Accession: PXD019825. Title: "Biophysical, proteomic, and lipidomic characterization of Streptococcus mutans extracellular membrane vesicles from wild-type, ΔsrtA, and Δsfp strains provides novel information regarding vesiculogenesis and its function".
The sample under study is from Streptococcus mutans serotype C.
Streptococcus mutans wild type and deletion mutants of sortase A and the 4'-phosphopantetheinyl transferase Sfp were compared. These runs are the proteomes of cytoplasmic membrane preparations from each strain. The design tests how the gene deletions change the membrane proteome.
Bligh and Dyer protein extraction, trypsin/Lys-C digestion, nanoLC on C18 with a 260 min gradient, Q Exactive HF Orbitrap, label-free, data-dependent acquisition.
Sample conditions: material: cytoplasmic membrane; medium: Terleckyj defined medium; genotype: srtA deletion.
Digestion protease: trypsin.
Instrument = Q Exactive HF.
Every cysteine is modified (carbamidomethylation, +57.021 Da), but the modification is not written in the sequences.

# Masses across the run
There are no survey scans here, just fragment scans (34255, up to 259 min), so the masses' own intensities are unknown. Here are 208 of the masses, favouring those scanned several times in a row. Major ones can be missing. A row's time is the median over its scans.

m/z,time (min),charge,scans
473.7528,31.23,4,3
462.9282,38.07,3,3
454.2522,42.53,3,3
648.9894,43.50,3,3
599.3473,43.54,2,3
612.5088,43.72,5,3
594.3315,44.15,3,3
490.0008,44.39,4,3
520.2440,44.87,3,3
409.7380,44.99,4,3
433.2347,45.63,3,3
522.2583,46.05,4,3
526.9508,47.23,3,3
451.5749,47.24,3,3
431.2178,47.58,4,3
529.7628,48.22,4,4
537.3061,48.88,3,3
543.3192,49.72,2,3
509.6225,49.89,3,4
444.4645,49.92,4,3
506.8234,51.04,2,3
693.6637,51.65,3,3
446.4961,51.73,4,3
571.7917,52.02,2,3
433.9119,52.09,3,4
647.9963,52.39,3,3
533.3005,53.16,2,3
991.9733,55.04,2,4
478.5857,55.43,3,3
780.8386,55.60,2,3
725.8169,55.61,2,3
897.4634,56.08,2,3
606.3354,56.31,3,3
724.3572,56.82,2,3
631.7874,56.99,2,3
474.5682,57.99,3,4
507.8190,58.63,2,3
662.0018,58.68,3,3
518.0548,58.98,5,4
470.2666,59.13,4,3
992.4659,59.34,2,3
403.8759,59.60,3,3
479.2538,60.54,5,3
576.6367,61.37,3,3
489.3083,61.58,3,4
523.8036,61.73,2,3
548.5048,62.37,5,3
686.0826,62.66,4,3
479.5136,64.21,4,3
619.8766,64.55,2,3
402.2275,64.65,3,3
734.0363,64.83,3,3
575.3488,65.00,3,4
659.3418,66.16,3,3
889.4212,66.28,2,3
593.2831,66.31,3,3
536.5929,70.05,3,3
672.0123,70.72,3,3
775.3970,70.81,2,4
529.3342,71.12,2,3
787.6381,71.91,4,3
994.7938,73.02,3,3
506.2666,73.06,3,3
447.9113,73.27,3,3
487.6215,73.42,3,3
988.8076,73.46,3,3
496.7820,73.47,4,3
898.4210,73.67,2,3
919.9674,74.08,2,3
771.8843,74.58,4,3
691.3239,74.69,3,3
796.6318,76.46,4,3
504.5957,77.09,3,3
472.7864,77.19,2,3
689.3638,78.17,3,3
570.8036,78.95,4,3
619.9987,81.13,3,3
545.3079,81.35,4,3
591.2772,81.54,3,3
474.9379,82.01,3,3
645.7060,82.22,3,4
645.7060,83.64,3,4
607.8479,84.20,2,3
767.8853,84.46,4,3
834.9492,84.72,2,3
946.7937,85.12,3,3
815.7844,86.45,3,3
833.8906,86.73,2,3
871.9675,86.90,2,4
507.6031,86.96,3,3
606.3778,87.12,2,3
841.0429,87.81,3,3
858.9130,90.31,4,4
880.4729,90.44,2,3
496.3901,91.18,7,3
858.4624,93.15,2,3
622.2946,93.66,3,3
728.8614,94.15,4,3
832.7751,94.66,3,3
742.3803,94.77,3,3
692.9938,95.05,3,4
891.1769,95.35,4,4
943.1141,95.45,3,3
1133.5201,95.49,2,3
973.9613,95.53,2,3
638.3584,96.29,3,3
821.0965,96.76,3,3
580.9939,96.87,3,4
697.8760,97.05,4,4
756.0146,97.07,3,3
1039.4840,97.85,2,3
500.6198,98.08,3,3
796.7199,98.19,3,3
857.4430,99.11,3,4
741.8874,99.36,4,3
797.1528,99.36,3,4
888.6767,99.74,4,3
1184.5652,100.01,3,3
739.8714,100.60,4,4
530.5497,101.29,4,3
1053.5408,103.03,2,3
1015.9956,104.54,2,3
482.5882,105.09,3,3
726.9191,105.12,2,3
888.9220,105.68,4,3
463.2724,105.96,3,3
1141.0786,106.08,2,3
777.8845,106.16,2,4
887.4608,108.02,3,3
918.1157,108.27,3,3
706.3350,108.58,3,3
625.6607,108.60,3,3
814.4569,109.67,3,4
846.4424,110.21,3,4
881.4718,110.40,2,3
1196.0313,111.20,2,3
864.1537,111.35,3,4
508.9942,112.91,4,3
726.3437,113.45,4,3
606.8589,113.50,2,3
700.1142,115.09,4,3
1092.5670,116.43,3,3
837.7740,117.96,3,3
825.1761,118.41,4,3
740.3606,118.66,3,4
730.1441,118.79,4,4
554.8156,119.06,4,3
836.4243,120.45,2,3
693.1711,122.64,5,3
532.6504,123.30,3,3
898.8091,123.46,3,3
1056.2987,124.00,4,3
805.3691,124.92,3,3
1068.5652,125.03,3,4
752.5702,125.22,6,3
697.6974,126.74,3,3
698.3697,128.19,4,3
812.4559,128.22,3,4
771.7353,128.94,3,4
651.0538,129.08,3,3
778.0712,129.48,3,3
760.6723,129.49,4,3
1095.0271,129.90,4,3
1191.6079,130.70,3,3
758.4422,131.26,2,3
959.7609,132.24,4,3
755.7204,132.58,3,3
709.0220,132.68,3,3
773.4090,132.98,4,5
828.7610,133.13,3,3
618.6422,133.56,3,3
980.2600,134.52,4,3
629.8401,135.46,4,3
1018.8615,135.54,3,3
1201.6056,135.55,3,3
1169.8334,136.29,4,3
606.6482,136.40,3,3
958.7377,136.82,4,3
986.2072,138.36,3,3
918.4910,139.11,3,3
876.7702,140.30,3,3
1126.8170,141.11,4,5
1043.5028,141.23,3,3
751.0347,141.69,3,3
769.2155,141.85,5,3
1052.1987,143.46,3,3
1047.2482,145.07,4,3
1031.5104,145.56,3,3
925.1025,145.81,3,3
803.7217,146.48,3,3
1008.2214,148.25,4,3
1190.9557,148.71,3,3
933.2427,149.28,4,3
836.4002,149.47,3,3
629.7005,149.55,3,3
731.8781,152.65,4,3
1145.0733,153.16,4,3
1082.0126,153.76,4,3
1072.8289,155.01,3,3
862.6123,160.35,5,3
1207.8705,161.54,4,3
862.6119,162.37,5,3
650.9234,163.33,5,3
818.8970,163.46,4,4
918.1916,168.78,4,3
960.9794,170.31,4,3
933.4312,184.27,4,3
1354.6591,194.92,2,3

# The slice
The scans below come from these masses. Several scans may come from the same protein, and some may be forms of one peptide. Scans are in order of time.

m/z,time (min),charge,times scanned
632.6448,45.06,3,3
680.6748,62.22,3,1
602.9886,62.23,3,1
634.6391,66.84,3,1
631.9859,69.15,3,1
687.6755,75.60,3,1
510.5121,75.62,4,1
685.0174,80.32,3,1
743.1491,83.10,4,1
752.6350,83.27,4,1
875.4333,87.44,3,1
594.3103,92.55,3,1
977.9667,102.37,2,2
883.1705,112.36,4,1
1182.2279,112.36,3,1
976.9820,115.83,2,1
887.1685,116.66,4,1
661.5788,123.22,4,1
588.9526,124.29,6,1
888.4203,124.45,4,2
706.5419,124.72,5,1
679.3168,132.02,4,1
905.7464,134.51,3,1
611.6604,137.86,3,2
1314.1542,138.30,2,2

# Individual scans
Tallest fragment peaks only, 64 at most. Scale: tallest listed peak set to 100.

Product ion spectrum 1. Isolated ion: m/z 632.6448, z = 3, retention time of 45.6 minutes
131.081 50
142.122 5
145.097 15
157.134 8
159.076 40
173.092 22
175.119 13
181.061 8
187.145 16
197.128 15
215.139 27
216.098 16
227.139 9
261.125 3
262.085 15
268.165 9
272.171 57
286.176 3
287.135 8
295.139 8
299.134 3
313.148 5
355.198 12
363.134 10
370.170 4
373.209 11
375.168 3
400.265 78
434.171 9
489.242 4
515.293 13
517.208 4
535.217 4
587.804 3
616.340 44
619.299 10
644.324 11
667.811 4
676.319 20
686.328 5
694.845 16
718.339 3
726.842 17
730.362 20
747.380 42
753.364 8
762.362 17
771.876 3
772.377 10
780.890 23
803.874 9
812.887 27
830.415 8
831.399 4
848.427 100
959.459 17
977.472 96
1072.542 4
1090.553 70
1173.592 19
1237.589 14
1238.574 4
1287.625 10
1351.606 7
Peak labels:
* 175.12 = y1
* 272.17 = y2
* 400.27 = y3
* 515.29 = y4
* 616.34 = y5
* 747.38 = y6
* 848.43 = y7
* 977.47 = y8
* 489.24 = y8 2+
* 1090.55 = y9
* 1237.59 = y10
* 619.30 = y10 2+
* 676.32 = y11 2+
* 726.84 = y12 2+
* 762.36 = y13 2+
* 159.08 = b2
* 373.21 = b4
* 812.89 = b15 2+
* 730.36 = y6-NH3
* 830.42 = y7-H2O
* 831.40 = y7-NH3
* 959.46 = y8-H2O
* 1072.54 = y9-H2O
* 1173.59 = y10-CH4SO
* 644.32 = y11-CH4SO 2+
* 667.81 = y11-NH3 2+
* 694.85 = y12-CH4SO 2+
* 753.36 = y13-H2O 2+
* 355.20 = b4-H2O
* 803.87 = b15-H2O 2+
* 131.08 = a2
* 145.10 = internal-TA-CO
* 173.09 = internal-TA
* 187.15 = internal-IT-CO
* 197.13 = internal-IT-H2O
* 215.14 = internal-IT
* 216.10 = internal-TN
* 261.13 = internal-M[Oxidation]L
* 262.09 = internal-NM[Oxidation]
* 268.17 = internal-AIT-H2O
* 286.18 = internal-AIT
* 287.14 = internal-ATN
* 363.13 = internal-TNM[Oxidation]
* 375.17 = internal-NM[Oxidation]L
* 434.17 = internal-ATNM[Oxidation]
Possible sequences:
1) SAITATNM[Oxidation]LETMTDKPR - 0.99
Source protein: Pyruvate kinase (pykF, Q8DTX7)

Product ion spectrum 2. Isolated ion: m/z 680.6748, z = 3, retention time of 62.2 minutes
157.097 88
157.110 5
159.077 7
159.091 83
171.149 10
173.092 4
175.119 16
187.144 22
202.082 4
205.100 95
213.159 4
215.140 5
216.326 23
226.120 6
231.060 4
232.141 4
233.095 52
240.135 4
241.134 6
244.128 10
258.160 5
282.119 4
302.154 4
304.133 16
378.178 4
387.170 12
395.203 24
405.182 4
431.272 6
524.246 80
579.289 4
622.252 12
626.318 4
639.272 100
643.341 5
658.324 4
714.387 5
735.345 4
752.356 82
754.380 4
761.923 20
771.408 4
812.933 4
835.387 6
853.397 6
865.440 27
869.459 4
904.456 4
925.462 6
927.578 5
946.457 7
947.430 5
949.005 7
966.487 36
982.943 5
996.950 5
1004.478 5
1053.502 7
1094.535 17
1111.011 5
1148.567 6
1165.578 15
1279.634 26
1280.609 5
Peak labels:
* 175.12 = y1
* 232.14 = y2
* 395.20 = y3
* 524.25 = y4
* 639.27 = y5
* 752.36 = y6
* 865.44 = y7
* 966.49 = y8
* 1094.54 = y9
* 1165.58 = y10
* 1279.63 = y11
* 904.46 = y16 2+
* 233.10 = b2
* 304.13 = b3
* 405.18 = b4
* 946.46 = b9
* 157.11 = y1-H2O
* 378.18 = y3-NH3
* 622.25 = y5-NH3
* 1148.57 = y10-NH3
* 387.17 = b4-H2O
* 579.29 = b11-H2O 2+
* 205.10 = a2
* 173.09 = internal-AT
* 187.14 = internal-TI-CO
* 215.14 = internal-TI
* 244.13 = internal-DK
Possible sequences:
1) TMATIDKNAQTLLN[Deamidated]EYGR - 0.99
Source protein: Pyruvate kinase (pykF, Q8DTX7)

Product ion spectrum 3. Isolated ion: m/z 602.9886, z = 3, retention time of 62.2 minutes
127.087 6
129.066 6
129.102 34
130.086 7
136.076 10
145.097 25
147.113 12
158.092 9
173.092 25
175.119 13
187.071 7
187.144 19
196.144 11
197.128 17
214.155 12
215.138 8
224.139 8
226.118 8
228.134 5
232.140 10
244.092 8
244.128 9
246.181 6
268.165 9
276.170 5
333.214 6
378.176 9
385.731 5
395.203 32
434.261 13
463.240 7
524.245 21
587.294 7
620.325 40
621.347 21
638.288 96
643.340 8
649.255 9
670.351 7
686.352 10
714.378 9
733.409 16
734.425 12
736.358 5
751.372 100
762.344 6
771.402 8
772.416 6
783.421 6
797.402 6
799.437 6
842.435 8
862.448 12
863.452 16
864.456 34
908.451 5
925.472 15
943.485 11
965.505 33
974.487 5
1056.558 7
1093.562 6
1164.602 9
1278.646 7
Against scan 2, the neutral mass is about 233.06 Da lighter. Recurring here: that scan's y1, y2, y3 and y4.
Peak labels:
* 175.12 = y1
* 232.14 = y2
* 395.20 = y3
* 524.25 = y4
* 638.29 = y5
* 751.37 = y6
* 864.46 = y7
* 965.51 = y8
* 1093.56 = y9
* 1164.60 = y10
* 1278.65 = y11
* 173.09 = b2
* 643.34 = b6
* 714.38 = b7
* 842.44 = b8
* 943.49 = b9
* 1056.56 = b10
* 158.09 = y1-NH3
* 378.18 = y3-NH3
* 268.17 = b3-H2O
* 925.47 = b9-H2O
* 463.24 = b9-H2O 2+
* 145.10 = a2
* 187.14 = internal-TI-CO
* 197.13 = internal-TI-H2O
* 215.14 = internal-TI
* 228.13 = internal-LN
* 244.09 = internal-NE
* 244.13 = internal-DK
* 136.08 = immonium Y
Possible sequences:
1) ATIDKNAQTLLNEYGR - 0.90
Source protein: Pyruvate kinase (pykF, Q8DTX7)

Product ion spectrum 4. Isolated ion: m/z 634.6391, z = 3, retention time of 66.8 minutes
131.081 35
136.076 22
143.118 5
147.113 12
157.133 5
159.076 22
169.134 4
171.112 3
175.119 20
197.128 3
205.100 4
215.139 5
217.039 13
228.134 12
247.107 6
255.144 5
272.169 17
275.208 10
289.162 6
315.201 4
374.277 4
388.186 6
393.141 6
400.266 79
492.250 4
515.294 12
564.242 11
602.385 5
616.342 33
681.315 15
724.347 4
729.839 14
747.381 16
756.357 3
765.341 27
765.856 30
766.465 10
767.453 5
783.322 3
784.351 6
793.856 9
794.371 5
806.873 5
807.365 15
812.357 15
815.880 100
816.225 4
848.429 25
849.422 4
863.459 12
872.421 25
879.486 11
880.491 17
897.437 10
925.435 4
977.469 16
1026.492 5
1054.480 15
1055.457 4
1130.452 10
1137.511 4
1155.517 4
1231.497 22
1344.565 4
Peak labels: none made
Possible sequences: no confident match

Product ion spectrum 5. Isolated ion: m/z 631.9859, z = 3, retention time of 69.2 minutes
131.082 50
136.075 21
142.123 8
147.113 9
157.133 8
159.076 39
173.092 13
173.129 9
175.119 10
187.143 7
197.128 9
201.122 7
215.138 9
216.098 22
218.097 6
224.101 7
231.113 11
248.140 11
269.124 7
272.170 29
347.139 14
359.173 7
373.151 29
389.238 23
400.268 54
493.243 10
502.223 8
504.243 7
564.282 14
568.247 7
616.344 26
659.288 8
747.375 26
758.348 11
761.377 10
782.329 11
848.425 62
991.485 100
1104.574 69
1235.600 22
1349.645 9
Relative to scan 1, the neutral mass is about 1.98 Da lighter. Recurring here: scan 1's b2, y1, y2, y3, y5, y6 and y7. Moved by the same mass, divided by the ion's charge: scan 1's y10 to 1235.60, y13 2+ to 761.38.
Peak labels:
* 175.12 = y1
* 272.17 = y2
* 400.27 = y3
* 616.34 = y5
* 747.38 = y6
* 848.43 = y7
* 991.49 = y8
* 1104.57 = y9
* 1235.60 = y10
* 1349.65 = y11
* 761.38 = y13 2+
* 159.08 = b2
* 131.08 = a2
* 173.09 = internal-TA
* 187.14 = internal-IT-CO
* 197.13 = internal-IT-H2O
* 215.14 = internal-IT
* 216.10 = internal-TN
* 347.14 = internal-TNM
* 359.17 = internal-NML
Possible sequences:
1) SAITATNMLE[Methyl]TMTDKPR - 0.90
Source protein: Pyruvate kinase (pykF, Q8DTX7)

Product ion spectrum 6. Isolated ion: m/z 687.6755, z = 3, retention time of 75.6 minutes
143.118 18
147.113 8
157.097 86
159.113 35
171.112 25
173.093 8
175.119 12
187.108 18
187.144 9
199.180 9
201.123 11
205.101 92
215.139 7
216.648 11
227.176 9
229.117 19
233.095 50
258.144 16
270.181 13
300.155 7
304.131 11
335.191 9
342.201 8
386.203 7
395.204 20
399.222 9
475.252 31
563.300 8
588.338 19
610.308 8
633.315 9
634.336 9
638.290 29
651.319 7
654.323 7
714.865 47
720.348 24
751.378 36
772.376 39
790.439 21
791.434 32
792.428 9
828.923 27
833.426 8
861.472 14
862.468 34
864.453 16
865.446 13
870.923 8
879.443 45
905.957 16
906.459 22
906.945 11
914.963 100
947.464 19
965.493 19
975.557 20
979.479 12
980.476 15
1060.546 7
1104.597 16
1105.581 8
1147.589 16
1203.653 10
Against scan 2, this peptide measures about 21.00 Da heavier. Shared peaks include scan 2's b2, b3, y1 and y3. Shifted by that mass, divided by the ion's charge: that scan's y16 2+ to 914.96.
Peak labels:
* 175.12 = y1
* 395.20 = y3
* 638.29 = y5
* 751.38 = y6
* 864.45 = y7
* 965.49 = y8
* 772.38 = y13 2+
* 828.92 = y14 2+
* 879.44 = y15 2+
* 914.96 = y16 2+
* 610.31 = y16 3+
* 980.48 = y17 2+
* 233.10 = b2
* 304.13 = b3
* 1147.59 = y10-NH3
* 870.92 = y15-NH3 2+
* 905.96 = y16-H2O 2+
* 906.46 = y16-NH3 2+
* 205.10 = a2
* 173.09 = internal-AT
* 187.14 = internal-TI-CO
* 199.18 = internal-LL-CO
* 215.14 = internal-TI
* 227.18 = internal-LL
Possible sequences:
1) TMATIDKNAQTLLNEYGR, carrying a sodium ion in place of a proton (+21.982 Da) at an undetermined site - 0.90
Source protein: Pyruvate kinase (pykF, Q8DTX7)

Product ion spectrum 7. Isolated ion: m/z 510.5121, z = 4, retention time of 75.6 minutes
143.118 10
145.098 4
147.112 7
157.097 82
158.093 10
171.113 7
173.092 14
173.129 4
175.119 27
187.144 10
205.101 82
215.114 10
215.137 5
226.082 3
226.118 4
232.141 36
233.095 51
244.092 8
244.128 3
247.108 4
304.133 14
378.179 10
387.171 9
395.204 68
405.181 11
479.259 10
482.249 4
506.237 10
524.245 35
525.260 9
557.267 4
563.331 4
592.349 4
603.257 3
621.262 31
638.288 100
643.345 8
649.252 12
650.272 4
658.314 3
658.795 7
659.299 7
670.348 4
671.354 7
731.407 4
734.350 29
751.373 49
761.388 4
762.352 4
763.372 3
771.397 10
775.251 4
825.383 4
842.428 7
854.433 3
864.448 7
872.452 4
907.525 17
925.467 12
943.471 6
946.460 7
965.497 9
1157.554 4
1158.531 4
Against scan 2, the neutral mass is about 0.98 Da lighter. Shared peaks include that scan's b2, b3, b4, b9, y1, y2, y3 and y4. Moved by the same mass: scan 2's y5 to 638.29, y6 to 751.37, y8 to 965.50.
Peak labels:
* 175.12 = y1
* 232.14 = y2
* 395.20 = y3
* 524.25 = y4
* 638.29 = y5
* 751.37 = y6
* 965.50 = y8
* 233.10 = b2
* 304.13 = b3
* 405.18 = b4
* 761.39 = b7
* 946.46 = b9
* 158.09 = y1-NH3
* 215.11 = y2-NH3
* 378.18 = y3-NH3
* 506.24 = y4-H2O
* 621.26 = y5-NH3
* 734.35 = y6-NH3
* 387.17 = b4-H2O
* 1157.55 = b11-H2O
* 205.10 = a2
* 145.10 = internal-AT-CO
* 173.09 = internal-AT
* 187.14 = internal-TI-CO
* 215.14 = internal-TI
* 226.08 = internal-NE-H2O
* 244.09 = internal-NE
* 244.13 = internal-DK
Possible sequences:
1) TMATIDKNAQTLLNEYGR - 0.99
Source protein: Pyruvate kinase (pykF, Q8DTX7)

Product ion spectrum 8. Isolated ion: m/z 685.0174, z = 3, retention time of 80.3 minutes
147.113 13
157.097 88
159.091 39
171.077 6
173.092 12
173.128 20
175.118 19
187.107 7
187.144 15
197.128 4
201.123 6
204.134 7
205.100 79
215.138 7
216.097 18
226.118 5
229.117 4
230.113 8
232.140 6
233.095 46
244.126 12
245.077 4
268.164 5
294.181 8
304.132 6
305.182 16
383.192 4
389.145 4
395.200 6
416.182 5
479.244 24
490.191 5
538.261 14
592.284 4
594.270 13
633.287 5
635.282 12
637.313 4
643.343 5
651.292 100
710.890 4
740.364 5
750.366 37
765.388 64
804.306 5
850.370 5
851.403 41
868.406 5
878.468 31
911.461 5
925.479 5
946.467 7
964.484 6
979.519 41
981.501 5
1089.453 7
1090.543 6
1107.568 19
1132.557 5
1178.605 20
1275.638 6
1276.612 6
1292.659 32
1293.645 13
Compared with scan 7, the neutral mass is about 14.01 Da heavier. Recurring here: scan 7's b2, b3, b9, y1, y2 and y3. Moved by the same mass: scan 7's y4 to 538.26, y6 to 765.39, y8 to 979.52.
Peak labels:
* 175.12 = y1
* 232.14 = y2
* 395.20 = y3
* 538.26 = y4
* 765.39 = y6
* 383.19 = y6 2+
* 878.47 = y7
* 979.52 = y8
* 1107.57 = y9
* 1178.61 = y10
* 1292.66 = y11
* 710.89 = y12 2+
* 233.10 = b2
* 304.13 = b3
* 633.29 = b6
* 946.47 = b9
* 911.46 = b16 2+
* 635.28 = y5-NH3
* 1090.54 = y9-NH3
* 1275.64 = y11-NH3
* 205.10 = a2
* 173.09 = internal-AT
* 187.14 = internal-TI-CO
* 197.13 = internal-TI-H2O
* 201.12 = internal-ID-CO
* 215.14 = internal-TI
* 229.12 = internal-ID
* 230.11 = internal-QT
Possible sequences:
1) TMATIDKNAQTLLNE[Methyl]YGR - 0.90
Source protein: Pyruvate kinase (pykF, Q8DTX7)

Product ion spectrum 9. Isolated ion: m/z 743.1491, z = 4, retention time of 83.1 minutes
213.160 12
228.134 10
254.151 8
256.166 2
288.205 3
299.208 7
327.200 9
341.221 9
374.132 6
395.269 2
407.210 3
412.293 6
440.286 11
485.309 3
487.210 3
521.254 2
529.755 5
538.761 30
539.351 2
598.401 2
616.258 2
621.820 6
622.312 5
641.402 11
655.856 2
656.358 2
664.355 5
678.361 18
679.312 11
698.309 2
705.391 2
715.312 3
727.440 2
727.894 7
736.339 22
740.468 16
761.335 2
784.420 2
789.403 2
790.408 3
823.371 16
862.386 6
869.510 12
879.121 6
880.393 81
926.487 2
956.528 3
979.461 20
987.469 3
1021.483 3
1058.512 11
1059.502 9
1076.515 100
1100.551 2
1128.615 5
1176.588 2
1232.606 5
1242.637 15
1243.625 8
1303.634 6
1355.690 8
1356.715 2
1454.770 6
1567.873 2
Peak labels:
* 407.21 = y3
* 521.25 = y4
* 679.31 = y6
* 736.34 = y7
* 823.37 = y8
* 880.39 = y9
* 979.46 = y10
* 1076.52 = y11
* 538.76 = y11 2+
* 1232.61 = y13
* 1303.63 = y14
* 256.17 = b3
* 641.40 = b7
* 740.47 = b8
* 869.51 = b9
* 956.53 = b10
* 1242.64 = b13
* 621.82 = b13 2+
* 678.36 = b14 2+
* 1454.77 = b15
* 727.89 = b15 2+
* 1567.87 = b16
* 862.39 = y9-H2O
* 1058.51 = y11-H2O
* 1059.50 = y11-NH3
* 529.76 = y11-H2O 2+
* 213.16 = internal-LV
* 228.13 = internal-NI
* 254.15 = internal-GVP
* 327.20 = internal-NIV
* 374.13 = internal-SGDN
* 440.29 = internal-NIVI
Possible sequences:
1) AALKSGLVESGDNIVIVAGVPVGSGGTNTMR - 0.99
Source protein: Pyruvate kinase (pykF, Q8DTX7)

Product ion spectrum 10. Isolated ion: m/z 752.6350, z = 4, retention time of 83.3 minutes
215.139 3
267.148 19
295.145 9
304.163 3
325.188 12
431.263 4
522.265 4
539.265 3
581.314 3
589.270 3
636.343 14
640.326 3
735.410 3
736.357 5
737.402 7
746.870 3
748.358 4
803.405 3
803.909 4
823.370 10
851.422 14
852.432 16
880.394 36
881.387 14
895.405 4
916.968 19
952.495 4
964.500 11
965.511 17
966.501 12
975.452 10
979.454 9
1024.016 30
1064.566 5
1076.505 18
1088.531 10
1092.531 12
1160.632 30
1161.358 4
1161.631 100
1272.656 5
Peak labels:
* 823.37 = y8
* 880.39 = y9
* 979.45 = y10
* 1076.51 = y11
* 746.87 = b15 2+
* 803.41 = b16 2+
* 916.97 = b19 2+
* 966.50 = b20 2+
* 1064.57 = b22 2+
* 803.91 = b16 2+ isotope
Possible sequences:
1) AALKSGLVESGDNIVIVAGVPVGSGGTNTMR, carrying a calcium ion in place of two protons (+37.947 Da) at an undetermined site - 0.40
Source protein: Pyruvate kinase (pykF, Q8DTX7), if the peptide is right

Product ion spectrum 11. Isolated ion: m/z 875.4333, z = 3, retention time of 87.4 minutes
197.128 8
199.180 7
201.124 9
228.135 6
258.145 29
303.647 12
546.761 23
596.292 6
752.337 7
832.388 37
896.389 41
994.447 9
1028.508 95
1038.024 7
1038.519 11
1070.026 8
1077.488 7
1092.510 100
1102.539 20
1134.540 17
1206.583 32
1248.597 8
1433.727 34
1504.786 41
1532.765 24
Peak labels:
* 752.34 = y7
* 896.39 = y9
* 1092.51 = y11
* 546.76 = y11 2+
* 596.29 = y12 2+
* 1248.60 = y13
* 1070.03 = y22 2+
* 1134.54 = y23 2+
* 258.15 = b3
* 994.45 = b10
* 1206.58 = b12
* 1433.73 = b15
* 832.39 = y9-CH4SO
* 1028.51 = y11-CH4SO
* 1038.02 = y22-CH4SO 2+
* 197.13 = internal-VP
* 228.14 = internal-NI
* 1038.52 = y22-CH4SO 2+ isotope
Possible sequences:
1) SGLVESGDNIVIVAGVPVGSGGTNTM[Oxidation]R plus a sodium ion in place of a proton (+21.982 Da), site not determined - 0.40
Source protein: Pyruvate kinase (pykF, Q8DTX7), if the peptide is right

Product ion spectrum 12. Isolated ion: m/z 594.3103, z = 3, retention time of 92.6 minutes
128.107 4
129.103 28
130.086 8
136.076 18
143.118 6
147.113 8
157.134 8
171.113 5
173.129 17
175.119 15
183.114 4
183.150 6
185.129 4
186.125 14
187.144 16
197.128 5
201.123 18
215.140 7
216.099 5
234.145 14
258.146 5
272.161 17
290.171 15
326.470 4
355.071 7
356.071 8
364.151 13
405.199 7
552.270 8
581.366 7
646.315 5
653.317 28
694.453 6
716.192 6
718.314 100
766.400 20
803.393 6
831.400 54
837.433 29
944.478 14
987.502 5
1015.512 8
Peak labels:
* 147.11 = y1
* 290.17 = y2
* 405.20 = y3
* 552.27 = y4
* 653.32 = y5
* 766.40 = y6
* 837.43 = y7
* 718.31 = b6
* 831.40 = b7
* 944.48 = b8
* 1015.51 = b9
* 129.10 = y1-H2O
* 130.09 = y1-NH3
* 272.16 = y2-H2O
* 157.13 = internal-LA-CO
* 185.13 = internal-LA
* 187.14 = internal-LT-CO
* 197.13 = internal-LT-H2O
* 215.14 = internal-LT
* 364.15 = internal-TFD
* 136.08 = immonium Y
Possible sequences:
1) YRPDADILALTFDE[Methyl]K - 0.90
Source protein: Pyruvate kinase (pykF, Q8DTX7)

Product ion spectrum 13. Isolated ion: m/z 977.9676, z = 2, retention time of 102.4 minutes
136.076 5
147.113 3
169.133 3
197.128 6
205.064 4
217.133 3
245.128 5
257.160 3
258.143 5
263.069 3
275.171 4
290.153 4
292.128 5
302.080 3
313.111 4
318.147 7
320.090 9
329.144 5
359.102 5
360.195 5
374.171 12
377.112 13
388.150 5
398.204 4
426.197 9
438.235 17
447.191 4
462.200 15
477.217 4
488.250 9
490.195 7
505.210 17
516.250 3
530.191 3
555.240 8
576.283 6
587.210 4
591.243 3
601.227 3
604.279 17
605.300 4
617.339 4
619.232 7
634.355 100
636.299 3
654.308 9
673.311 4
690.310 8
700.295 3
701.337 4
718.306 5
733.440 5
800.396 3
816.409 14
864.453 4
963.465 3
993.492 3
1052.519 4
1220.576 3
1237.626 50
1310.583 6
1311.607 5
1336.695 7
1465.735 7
Peak labels:
* 147.11 = y1
* 275.17 = y2
* 438.24 = y3
* 634.36 = y5
* 1237.63 = y10
* 1336.70 = y11
* 1465.74 = y12
* 320.09 = b3
* 377.11 = b4
* 490.20 = b5
* 619.23 = b6
* 718.31 = b7
* 257.16 = y2-H2O
* 258.14 = y2-NH3
* 488.25 = y8-H2O 2+
* 302.08 = b3-H2O
* 313.11 = b4-CH4SO
* 359.10 = b4-H2O
* 426.20 = b5-CH4SO
* 555.24 = b6-CH4SO
* 601.23 = b6-H2O
* 654.31 = b7-CH4SO
* 700.30 = b7-H2O
* 462.20 = a5
* 591.24 = a6
* 690.31 = a7
* 169.13 = internal-VP-CO
* 197.13 = internal-VP
* 205.06 = internal-M[Oxidation]G
* 217.13 = internal-PF-CO
* 245.13 = internal-PF
* 263.07 = internal-DM[Oxidation]
* 292.13 = internal-YQ
* 318.15 = internal-M[Oxidation]GI
* 374.17 = internal-PFE
* 447.19 = internal-M[Oxidation]GIE
* 505.21 = internal-PFEM
* 604.28 = internal-PFEMV
* 136.08 = immonium Y
Possible sequences:
1) GDM[Oxidation]GIEVPFEMVPVYQK - 0.99
Source protein: Pyruvate kinase (pykF, Q8DTX7)

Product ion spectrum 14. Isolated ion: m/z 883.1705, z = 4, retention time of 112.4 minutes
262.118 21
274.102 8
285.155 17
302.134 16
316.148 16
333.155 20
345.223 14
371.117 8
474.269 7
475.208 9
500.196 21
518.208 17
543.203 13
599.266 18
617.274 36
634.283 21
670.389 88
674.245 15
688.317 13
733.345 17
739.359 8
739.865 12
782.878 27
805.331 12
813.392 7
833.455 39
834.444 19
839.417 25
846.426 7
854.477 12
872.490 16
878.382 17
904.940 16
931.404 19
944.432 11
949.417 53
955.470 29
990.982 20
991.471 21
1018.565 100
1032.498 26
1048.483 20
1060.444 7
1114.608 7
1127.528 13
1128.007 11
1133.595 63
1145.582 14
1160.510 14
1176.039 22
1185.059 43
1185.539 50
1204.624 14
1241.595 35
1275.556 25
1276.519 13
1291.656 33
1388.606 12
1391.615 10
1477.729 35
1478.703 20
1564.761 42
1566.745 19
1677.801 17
Peak labels:
* 345.22 = y3
* 474.27 = y4
* 670.39 = y6
* 833.46 = y7
* 1018.57 = y9
* 1133.60 = y10
* 1204.62 = y11
* 1291.66 = y12
* 1477.73 = y14
* 739.36 = y14 2+
* 1564.76 = y15
* 782.88 = y15 2+
* 839.42 = y16 2+
* 904.94 = y17 2+
* 955.47 = y18 2+
* 990.98 = y19 2+
* 1127.53 = y22 2+
* 1185.06 = y23 2+
* 1241.60 = y24 2+
* 316.15 = b3
* 518.21 = b5
* 617.27 = b6
* 878.38 = b8
* 949.42 = b9
* 1048.48 = b10
* 1176.04 = y23-H2O 2+
* 500.20 = b5-H2O
* 599.27 = b6-H2O
* 931.40 = b9-H2O
* 262.12 = internal-FN
* 274.10 = internal-DGT
* 285.16 = internal-NAV
* 302.13 = internal-VSD
* 333.16 = internal-FNA
* 739.87 = y14 2+ isotope
Possible sequences:
1) SEVSDVFNAVIDGTDATMLSGESAN[Deamidated]GKYPVEAVR - 0.99
Source protein: Pyruvate kinase (pykF, Q8DTX7)

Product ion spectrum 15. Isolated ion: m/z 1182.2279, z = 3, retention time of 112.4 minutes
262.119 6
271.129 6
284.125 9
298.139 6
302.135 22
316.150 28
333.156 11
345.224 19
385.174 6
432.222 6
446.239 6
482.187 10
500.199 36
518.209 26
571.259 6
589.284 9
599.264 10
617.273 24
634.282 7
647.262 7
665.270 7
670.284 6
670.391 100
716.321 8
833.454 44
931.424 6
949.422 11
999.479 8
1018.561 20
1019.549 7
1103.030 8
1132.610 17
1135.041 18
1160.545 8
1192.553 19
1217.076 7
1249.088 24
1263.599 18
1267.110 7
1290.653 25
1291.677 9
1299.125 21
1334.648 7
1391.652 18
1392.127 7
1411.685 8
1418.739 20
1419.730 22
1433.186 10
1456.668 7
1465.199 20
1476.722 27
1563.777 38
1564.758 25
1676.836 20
Compared with scan 14, the neutral mass is about 15.01 Da heavier. The peaks in common include scan 14's b3, b5, b6, b9, y3, y6, y7 and y9. Moved by the same mass, divided by the ion's charge: that scan's y22 2+ to 1135.04, y23 2+ to 1192.55, y24 2+ to 1249.09.
Peak labels:
* 345.22 = y3
* 670.39 = y6
* 833.45 = y7
* 1018.56 = y9
* 1132.61 = y10
* 1419.73 = y13
* 1476.72 = y14
* 1563.78 = y15
* 1676.84 = y16
* 1135.04 = y22 2+
* 1192.55 = y23 2+
* 1249.09 = y24 2+
* 316.15 = b3
* 518.21 = b5
* 617.27 = b6
* 949.42 = b9
* 298.14 = b3-H2O
* 385.17 = b4-H2O
* 500.20 = b5-H2O
* 599.26 = b6-H2O
* 931.42 = b9-H2O
* 589.28 = a6
* 262.12 = internal-FN
* 284.13 = internal-VSD-H2O
* 302.14 = internal-VSD
* 333.16 = internal-FNA
* 432.22 = internal-VFNA
* 446.24 = internal-GKYP
Possible sequences:
1) SEVSDVFNAVIDGTDATM[Oxidation]LSGESANGKYPVEAVR - 0.90
Source protein: Pyruvate kinase (pykF, Q8DTX7)

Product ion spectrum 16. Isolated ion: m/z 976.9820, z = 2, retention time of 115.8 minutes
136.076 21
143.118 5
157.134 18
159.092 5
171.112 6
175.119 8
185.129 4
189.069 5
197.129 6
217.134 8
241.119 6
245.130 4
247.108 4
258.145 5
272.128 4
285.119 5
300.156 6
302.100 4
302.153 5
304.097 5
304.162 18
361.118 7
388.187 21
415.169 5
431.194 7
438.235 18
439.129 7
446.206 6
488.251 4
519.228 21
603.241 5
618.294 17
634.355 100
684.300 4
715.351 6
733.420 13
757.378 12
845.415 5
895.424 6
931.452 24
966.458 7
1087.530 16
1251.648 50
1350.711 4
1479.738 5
Peak labels:
* 438.24 = y3
* 634.36 = y5
* 733.42 = y6
* 1251.65 = y10
* 1350.71 = y11
* 1479.74 = y12
* 304.10 = b3
* 361.12 = b4
* 603.24 = b6
* 258.15 = y2-NH3
* 684.30 = b7-H2O
* 143.12 = internal-GI-CO
* 171.11 = internal-GI
* 189.07 = internal-MG
* 197.13 = internal-VP
* 217.13 = internal-PF-CO
* 245.13 = internal-PF
* 300.16 = internal-GIE
* 302.15 = internal-MGI
* 388.19 = internal-PFE[Methyl]
* 431.19 = internal-MGIE
* 488.25 = internal-PVYQ
* 519.23 = internal-PFE[Methyl]M
* 618.29 = internal-PFE[Methyl]MV
* 715.35 = internal-PFE[Methyl]MVP
* 136.08 = immonium Y
Possible sequences:
1) GDMGIEVPFE[Methyl]MVPVYQK - 0.85
Source protein: Pyruvate kinase (pykF, Q8DTX7)

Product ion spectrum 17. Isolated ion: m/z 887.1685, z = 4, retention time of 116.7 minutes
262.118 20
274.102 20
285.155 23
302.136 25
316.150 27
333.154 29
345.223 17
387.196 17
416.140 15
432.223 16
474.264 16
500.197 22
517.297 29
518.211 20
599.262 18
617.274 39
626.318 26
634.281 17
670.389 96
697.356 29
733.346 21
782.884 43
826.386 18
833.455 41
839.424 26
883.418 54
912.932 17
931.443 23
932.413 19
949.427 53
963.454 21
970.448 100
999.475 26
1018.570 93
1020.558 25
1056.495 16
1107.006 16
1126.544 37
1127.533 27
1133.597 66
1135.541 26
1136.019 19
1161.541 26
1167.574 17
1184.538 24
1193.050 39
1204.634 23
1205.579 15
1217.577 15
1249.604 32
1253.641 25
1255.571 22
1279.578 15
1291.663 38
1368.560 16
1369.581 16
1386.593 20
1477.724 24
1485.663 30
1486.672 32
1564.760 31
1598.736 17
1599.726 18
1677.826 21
Relative to scan 15, this peptide measures about 0.98 Da heavier. Recurring here: scan 15's b3, b5, b6, b9, y3, y6, y7 and y9. Moved by the same mass, divided by the ion's charge: that scan's y10 to 1133.60, y14 to 1477.72, y15 to 1564.76, y16 to 1677.83, y22 2+ to 1135.54.
Peak labels:
* 345.22 = y3
* 474.26 = y4
* 670.39 = y6
* 833.46 = y7
* 1018.57 = y9
* 1133.60 = y10
* 1204.63 = y11
* 1291.66 = y12
* 1477.72 = y14
* 1564.76 = y15
* 782.88 = y15 2+
* 1677.83 = y16
* 839.42 = y16 2+
* 912.93 = y17 2+
* 963.45 = y18 2+
* 1056.50 = y20 2+
* 1107.01 = y21 2+
* 1135.54 = y22 2+
* 1193.05 = y23 2+
* 1249.60 = y24 2+
* 316.15 = b3
* 518.21 = b5
* 617.27 = b6
* 949.43 = b9
* 1126.54 = y22-H2O 2+
* 1184.54 = y23-NH3 2+
* 500.20 = b5-H2O
* 599.26 = b6-H2O
* 932.41 = b9-NH3
* 262.12 = internal-FN
* 274.10 = internal-DGT
* 285.16 = internal-NAV
* 302.14 = internal-VSD
* 333.15 = internal-FNA
* 432.22 = internal-VFNA
Possible sequences:
1) SEVSDVFNAVIDGTDATM[Oxidation]LSGESAN[Deamidated]GKYPVEAVR - 0.99
Source protein: Pyruvate kinase (pykF, Q8DTX7)

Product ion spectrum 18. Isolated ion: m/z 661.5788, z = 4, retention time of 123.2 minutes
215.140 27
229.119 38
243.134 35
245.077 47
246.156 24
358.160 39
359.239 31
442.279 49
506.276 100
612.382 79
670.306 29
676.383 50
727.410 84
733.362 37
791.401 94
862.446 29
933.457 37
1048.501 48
Peak labels:
* 246.16 = y2
* 359.24 = y3
* 506.28 = y4
* 676.38 = y6
* 791.40 = y7
* 862.45 = y8
* 1048.50 = y10
* 243.13 = b2
* 670.31 = b6
* 442.28 = y4-CH4SO
* 612.38 = y6-CH4SO
* 727.41 = y7-CH4SO
* 215.14 = a2
* 229.12 = internal-ID
* 245.08 = internal-DE
* 358.16 = internal-IDE
Possible sequences:
1) IENQQGIDNIDEIIDAADGIM[Oxidation]IAR - 0.90
Source protein: Pyruvate kinase (pykF, Q8DTX7)

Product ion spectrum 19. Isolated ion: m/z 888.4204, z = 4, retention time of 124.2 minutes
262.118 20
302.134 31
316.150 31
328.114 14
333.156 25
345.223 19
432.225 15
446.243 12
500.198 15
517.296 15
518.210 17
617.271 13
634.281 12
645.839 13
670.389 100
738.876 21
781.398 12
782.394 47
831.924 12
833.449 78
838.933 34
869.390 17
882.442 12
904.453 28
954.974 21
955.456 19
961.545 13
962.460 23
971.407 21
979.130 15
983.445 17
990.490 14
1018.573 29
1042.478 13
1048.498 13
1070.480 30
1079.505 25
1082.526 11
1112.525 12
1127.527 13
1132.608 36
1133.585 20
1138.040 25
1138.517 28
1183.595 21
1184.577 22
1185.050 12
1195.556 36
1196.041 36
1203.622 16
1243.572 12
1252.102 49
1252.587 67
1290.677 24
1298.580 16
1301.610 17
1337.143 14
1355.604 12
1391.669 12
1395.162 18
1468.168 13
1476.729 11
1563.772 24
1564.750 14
Compared with scan 15, this peptide measures about 5.99 Da heavier. The peaks in common include scan 15's b6, y3, y6, y7, y9, y10, y14 and y15. Moved by the same mass, divided by the ion's charge: that scan's y23 2+ to 1195.56, y24 2+ to 1252.10.
Peak labels:
* 345.22 = y3
* 670.39 = y6
* 833.45 = y7
* 961.55 = y8
* 1018.57 = y9
* 1132.61 = y10
* 1290.68 = y12
* 645.84 = y12 2+
* 1476.73 = y14
* 738.88 = y14 2+
* 1563.77 = y15
* 782.39 = y15 2+
* 838.93 = y16 2+
* 904.45 = y17 2+
* 954.97 = y18 2+
* 990.49 = y19 2+
* 1195.56 = y23 2+
* 1252.10 = y24 2+
* 1301.61 = y25 2+
* 1337.14 = y26 2+
* 316.15 = b3
* 518.21 = b5
* 617.27 = b6
* 1048.50 = b10
* 1298.58 = b12
* 1355.60 = b13
* 1243.57 = y24-NH3 2+
* 500.20 = b5-H2O
* 262.12 = internal-FN
* 302.13 = internal-VSD
* 333.16 = internal-FNA
* 432.23 = internal-VFNA
Possible sequences:
1) SEVSDVFNAVIDGTDATMLSGESANGKYPVEAVR, carrying a sodium ion in place of a proton (+21.982 Da) at an undetermined site - 0.90
Source protein: Pyruvate kinase (pykF, Q8DTX7)

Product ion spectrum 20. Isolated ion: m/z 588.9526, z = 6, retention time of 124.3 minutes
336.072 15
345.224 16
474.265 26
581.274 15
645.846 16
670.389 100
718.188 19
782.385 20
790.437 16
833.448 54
Against scan 14, this peptide measures about 0.98 Da lighter. Shared peaks include scan 14's y3, y4, y6 and y7. Shifted by that mass, divided by the ion's charge: scan 14's y15 2+ to 782.39.
Peak labels:
* 345.22 = y3
* 474.27 = y4
* 670.39 = y6
* 833.45 = y7
* 645.85 = y12 2+
* 782.39 = y15 2+
Possible sequences:
1) SEVSDVFNAVIDGTDATMLSGESANGKYPVEAVR - 0.60
Source protein: Pyruvate kinase (pykF, Q8DTX7), if the peptide is right

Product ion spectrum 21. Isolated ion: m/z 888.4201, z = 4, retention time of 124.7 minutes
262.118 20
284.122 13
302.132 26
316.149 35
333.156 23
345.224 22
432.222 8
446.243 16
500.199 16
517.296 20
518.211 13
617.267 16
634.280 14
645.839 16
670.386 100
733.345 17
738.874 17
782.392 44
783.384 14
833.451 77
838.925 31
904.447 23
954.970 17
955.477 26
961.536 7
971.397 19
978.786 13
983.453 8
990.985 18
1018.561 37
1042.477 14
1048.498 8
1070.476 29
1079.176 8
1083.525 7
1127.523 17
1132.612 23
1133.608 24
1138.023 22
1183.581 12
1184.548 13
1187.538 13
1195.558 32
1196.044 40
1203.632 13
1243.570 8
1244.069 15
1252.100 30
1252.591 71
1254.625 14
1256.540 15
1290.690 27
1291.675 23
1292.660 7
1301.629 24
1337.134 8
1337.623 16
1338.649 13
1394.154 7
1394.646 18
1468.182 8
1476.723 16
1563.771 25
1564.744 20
Same precursor as scan 19. Shared peaks include that scan's y15 2+, y16 2+, y17 2+, y18 2+, y23 2+, y24 2+, y25 2+ and y26 2+.
Peak labels:
* 345.22 = y3
* 670.39 = y6
* 833.45 = y7
* 961.54 = y8
* 1018.56 = y9
* 1132.61 = y10
* 1203.63 = y11
* 1290.69 = y12
* 645.84 = y12 2+
* 1476.72 = y14
* 738.87 = y14 2+
* 1563.77 = y15
* 782.39 = y15 2+
* 838.93 = y16 2+
* 904.45 = y17 2+
* 954.97 = y18 2+
* 1195.56 = y23 2+
* 1252.10 = y24 2+
* 1301.63 = y25 2+
* 1337.13 = y26 2+
* 1394.15 = y27 2+
* 978.79 = y28 3+
* 1079.18 = y31 3+
* 316.15 = b3
* 518.21 = b5
* 617.27 = b6
* 1048.50 = b10
* 1243.57 = y24-NH3 2+
* 500.20 = b5-H2O
* 1337.62 = b13-H2O
* 262.12 = internal-FN
* 284.12 = internal-VSD-H2O
* 302.13 = internal-VSD
* 333.16 = internal-FNA
* 432.22 = internal-VFNA
* 955.48 = y18 2+ isotope
* 1133.61 = y10 isotope
* 1244.07 = y24-NH3 2+ isotope
* 1252.59 = y24 2+ isotope
* 1394.65 = y27 2+ isotope
Possible sequences:
1) SEVSDVFNAVIDGTDATMLSGESANGKYPVEAVR with a sodium ion in place of a proton (+21.982 Da) (unlocalised) - 0.90
Source protein: Pyruvate kinase (pykF, Q8DTX7)

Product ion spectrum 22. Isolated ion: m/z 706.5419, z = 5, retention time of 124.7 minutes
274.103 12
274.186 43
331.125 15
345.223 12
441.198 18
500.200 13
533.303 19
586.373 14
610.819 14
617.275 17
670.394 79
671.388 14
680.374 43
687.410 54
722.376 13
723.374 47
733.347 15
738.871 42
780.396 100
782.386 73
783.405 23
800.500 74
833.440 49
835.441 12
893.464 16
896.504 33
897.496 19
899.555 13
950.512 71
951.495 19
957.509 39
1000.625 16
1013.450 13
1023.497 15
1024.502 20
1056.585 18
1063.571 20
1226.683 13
Compared with scan 14, this peptide measures about 0.98 Da lighter. Recurring here: that scan's b6, y3 and y7. Shifted by that mass, divided by the ion's charge: that scan's y14 2+ to 738.87, y15 2+ to 782.39.
Peak labels:
* 274.19 = y2
* 345.22 = y3
* 833.44 = y7
* 738.87 = y14 2+
* 782.39 = y15 2+
* 617.28 = b6
* 500.20 = b5-H2O
* 274.10 = internal-DGT
Possible sequences:
1) SEVSDVFNAVIDGTDATMLSGESANGKYPVEAVR - 0.60
Source protein: Pyruvate kinase (pykF, Q8DTX7), if the peptide is right

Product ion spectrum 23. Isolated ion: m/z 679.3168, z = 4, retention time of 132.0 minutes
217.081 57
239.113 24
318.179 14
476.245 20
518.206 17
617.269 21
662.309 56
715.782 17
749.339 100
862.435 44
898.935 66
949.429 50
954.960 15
Relative to scan 14, the neutral mass is about 815.41 Da lighter. The peaks in common include scan 14's b5, b6 and b9. Moved by the same mass: that scan's y10 to 318.18 (y3 here), y12 to 476.25 (y5 here), y14 to 662.31 (y7 here), y15 to 749.34 (y8 here).
Peak labels:
* 318.18 = y3
* 476.25 = y5
* 662.31 = y7
* 749.34 = y8
* 862.44 = y9
* 217.08 = b2
* 518.21 = b5
* 617.27 = b6
* 949.43 = b9
Possible sequences:
1) SEVSDVFNAVIDGTDATMLSGESANGK - 0.90
Source protein: Pyruvate kinase (pykF, Q8DTX7)

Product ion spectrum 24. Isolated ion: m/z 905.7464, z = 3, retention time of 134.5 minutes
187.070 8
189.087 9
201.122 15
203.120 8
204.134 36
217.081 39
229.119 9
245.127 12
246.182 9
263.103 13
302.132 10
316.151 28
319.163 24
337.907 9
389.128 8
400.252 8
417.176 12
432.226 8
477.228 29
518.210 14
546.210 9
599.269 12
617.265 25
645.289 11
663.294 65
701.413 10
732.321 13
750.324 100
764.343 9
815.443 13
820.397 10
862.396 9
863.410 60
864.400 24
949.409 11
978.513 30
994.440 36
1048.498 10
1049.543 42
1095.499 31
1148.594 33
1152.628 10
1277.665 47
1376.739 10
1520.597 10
Compared with scan 23, the neutral mass is about 0.98 Da heavier. Shared peaks include that scan's b2, b5 and b9. Shifted by that mass: that scan's y3 to 319.16, y5 to 477.23, y7 to 663.29, y8 to 750.32, y9 to 863.41.
Peak labels:
* 204.13 = y2
* 319.16 = y3
* 477.23 = y5
* 663.29 = y7
* 750.32 = y8
* 863.41 = y9
* 994.44 = y10
* 1095.50 = y11
* 217.08 = b2
* 316.15 = b3
* 518.21 = b5
* 764.34 = b7
* 949.41 = b9
* 1048.50 = b10
* 302.13 = y3-NH3
* 645.29 = y7-H2O
* 732.32 = y8-H2O
* 599.27 = b6-H2O
* 189.09 = a2
* 187.07 = internal-DA
* 201.12 = internal-LS
* 229.12 = internal-EV
* 389.13 = internal-DGTD
* 432.23 = internal-VFNA
Possible sequences:
1) SEVSDVFNAVIDGTDATMLSGESAN[Deamidated]GK - 0.99
Source protein: Pyruvate kinase (pykF, Q8DTX7)

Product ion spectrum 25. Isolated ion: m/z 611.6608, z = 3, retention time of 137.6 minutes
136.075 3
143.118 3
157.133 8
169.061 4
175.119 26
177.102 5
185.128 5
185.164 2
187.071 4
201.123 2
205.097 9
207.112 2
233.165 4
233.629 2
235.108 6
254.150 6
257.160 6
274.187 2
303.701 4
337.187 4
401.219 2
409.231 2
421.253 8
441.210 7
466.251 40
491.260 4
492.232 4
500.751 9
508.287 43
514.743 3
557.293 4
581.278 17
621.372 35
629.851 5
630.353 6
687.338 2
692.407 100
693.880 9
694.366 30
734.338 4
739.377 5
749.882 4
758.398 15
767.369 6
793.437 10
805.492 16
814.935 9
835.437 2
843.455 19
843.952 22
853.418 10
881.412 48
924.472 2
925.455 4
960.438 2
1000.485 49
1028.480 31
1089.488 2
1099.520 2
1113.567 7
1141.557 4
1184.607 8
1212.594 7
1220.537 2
Peak labels: none made
Possible sequences: not identified

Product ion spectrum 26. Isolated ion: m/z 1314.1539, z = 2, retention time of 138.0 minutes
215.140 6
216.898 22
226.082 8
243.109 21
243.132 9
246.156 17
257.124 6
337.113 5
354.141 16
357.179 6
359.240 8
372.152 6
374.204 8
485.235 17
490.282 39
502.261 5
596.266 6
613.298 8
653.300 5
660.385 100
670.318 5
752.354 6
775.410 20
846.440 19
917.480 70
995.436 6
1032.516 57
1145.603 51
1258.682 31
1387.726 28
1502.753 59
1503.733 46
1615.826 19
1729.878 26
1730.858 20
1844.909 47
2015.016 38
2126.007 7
Compared with scan 18, the neutral mass is about 15.99 Da lighter. Shared peaks include scan 18's b2, b6, y2 and y3. Shifted by that mass: scan 18's y4 to 490.28, y6 to 660.39, y7 to 775.41, y8 to 846.44, y10 to 1032.52.
Peak labels:
* 246.16 = y2
* 359.24 = y3
* 490.28 = y4
* 660.39 = y6
* 775.41 = y7
* 846.44 = y8
* 917.48 = y9
* 1032.52 = y10
* 1145.60 = y11
* 1258.68 = y12
* 1387.73 = y13
* 1502.75 = y14
* 1615.83 = y15
* 1729.88 = y16
* 1844.91 = y17
* 2015.02 = y19
* 243.13 = b2
* 357.18 = b3
* 485.24 = b4
* 613.30 = b5
* 670.32 = b6
* 596.27 = b5-NH3
* 995.44 = b9-NH3
* 215.14 = a2
* 243.11 = internal-NQ
* 257.12 = internal-QQ
* 354.14 = internal-ENQ-H2O
* 372.15 = internal-ENQ
Possible sequences:
1) IENQQGIDNIDEIIDAADGIMIAR - 0.99
Source protein: Pyruvate kinase (pykF, Q8DTX7)

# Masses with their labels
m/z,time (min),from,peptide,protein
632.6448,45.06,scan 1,SAITATNM[Oxidation]LETMTDKPR,pykF
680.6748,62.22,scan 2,TMATIDKNAQTLLN[Deamidated]EYGR,pykF
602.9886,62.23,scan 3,ATIDKNAQTLLNEYGR,pykF
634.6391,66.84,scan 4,unassigned,-
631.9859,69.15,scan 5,SAITATNMLE[Methyl]TMTDKPR,pykF
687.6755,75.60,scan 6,"TMATIDKNAQTLLNEYGR, carrying a sodium ion in place of a proton (+21.982 Da) at an undetermined site",pykF
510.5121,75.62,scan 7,TMATIDKNAQTLLNEYGR,pykF
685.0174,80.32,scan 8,TMATIDKNAQTLLNE[Methyl]YGR,pykF
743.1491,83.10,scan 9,AALKSGLVESGDNIVIVAGVPVGSGGTNTMR,pykF
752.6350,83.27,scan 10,"AALKSGLVESGDNIVIVAGVPVGSGGTNTMR and a calcium ion in place of two protons (+37.947 Da), position not fixed by the fragments (only a guess)","pykF, if the peptide is right"
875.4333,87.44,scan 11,SGLVESGDNIVIVAGVPVGSGGTNTM[Oxidation]R with a sodium ion in place of a proton (+21.982 Da); the site is not settled (only a guess),"pykF, if the peptide is right"
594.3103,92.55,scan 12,YRPDADILALTFDE[Methyl]K,pykF
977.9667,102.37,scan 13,GDM[Oxidation]GIEVPFEMVPVYQK,pykF
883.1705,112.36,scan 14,SEVSDVFNAVIDGTDATMLSGESAN[Deamidated]GKYPVEAVR,pykF
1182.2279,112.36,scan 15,SEVSDVFNAVIDGTDATM[Oxidation]LSGESANGKYPVEAVR,pykF
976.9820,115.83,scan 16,GDMGIEVPFE[Methyl]MVPVYQK,pykF
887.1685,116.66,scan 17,SEVSDVFNAVIDGTDATM[Oxidation]LSGESAN[Deamidated]GKYPVEAVR,pykF
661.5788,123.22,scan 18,IENQQGIDNIDEIIDAADGIM[Oxidation]IAR,pykF
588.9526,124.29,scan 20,SEVSDVFNAVIDGTDATMLSGESANGKYPVEAVR (uncertain),"pykF, if the peptide is right"
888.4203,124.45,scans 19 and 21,"SEVSDVFNAVIDGTDATMLSGESANGKYPVEAVR, carrying a sodium ion in place of a proton (+21.982 Da) at an undetermined site",pykF
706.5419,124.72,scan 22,SEVSDVFNAVIDGTDATMLSGESANGKYPVEAVR (uncertain),"pykF, if the peptide is right"
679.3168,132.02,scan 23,SEVSDVFNAVIDGTDATMLSGESANGK,pykF
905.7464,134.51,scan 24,SEVSDVFNAVIDGTDATMLSGESAN[Deamidated]GK,pykF
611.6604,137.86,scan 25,unassigned,-
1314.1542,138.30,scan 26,IENQQGIDNIDEIIDAADGIMIAR,pykF

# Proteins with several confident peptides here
- Scans 1, 2, 3, 5, 6, 7, 8, 9, 12, 13, 14, 15, 16, 17, 18, 19, 21, 23, 24 and 26: 9 peptides of Pyruvate kinase (pykF, Q8DTX7). These scans cover residues 249-289, 301-317, 321-372, 419-433 and 465-495 of its 500 residues. Scans 10, 11, 20 and 22 may belong here too.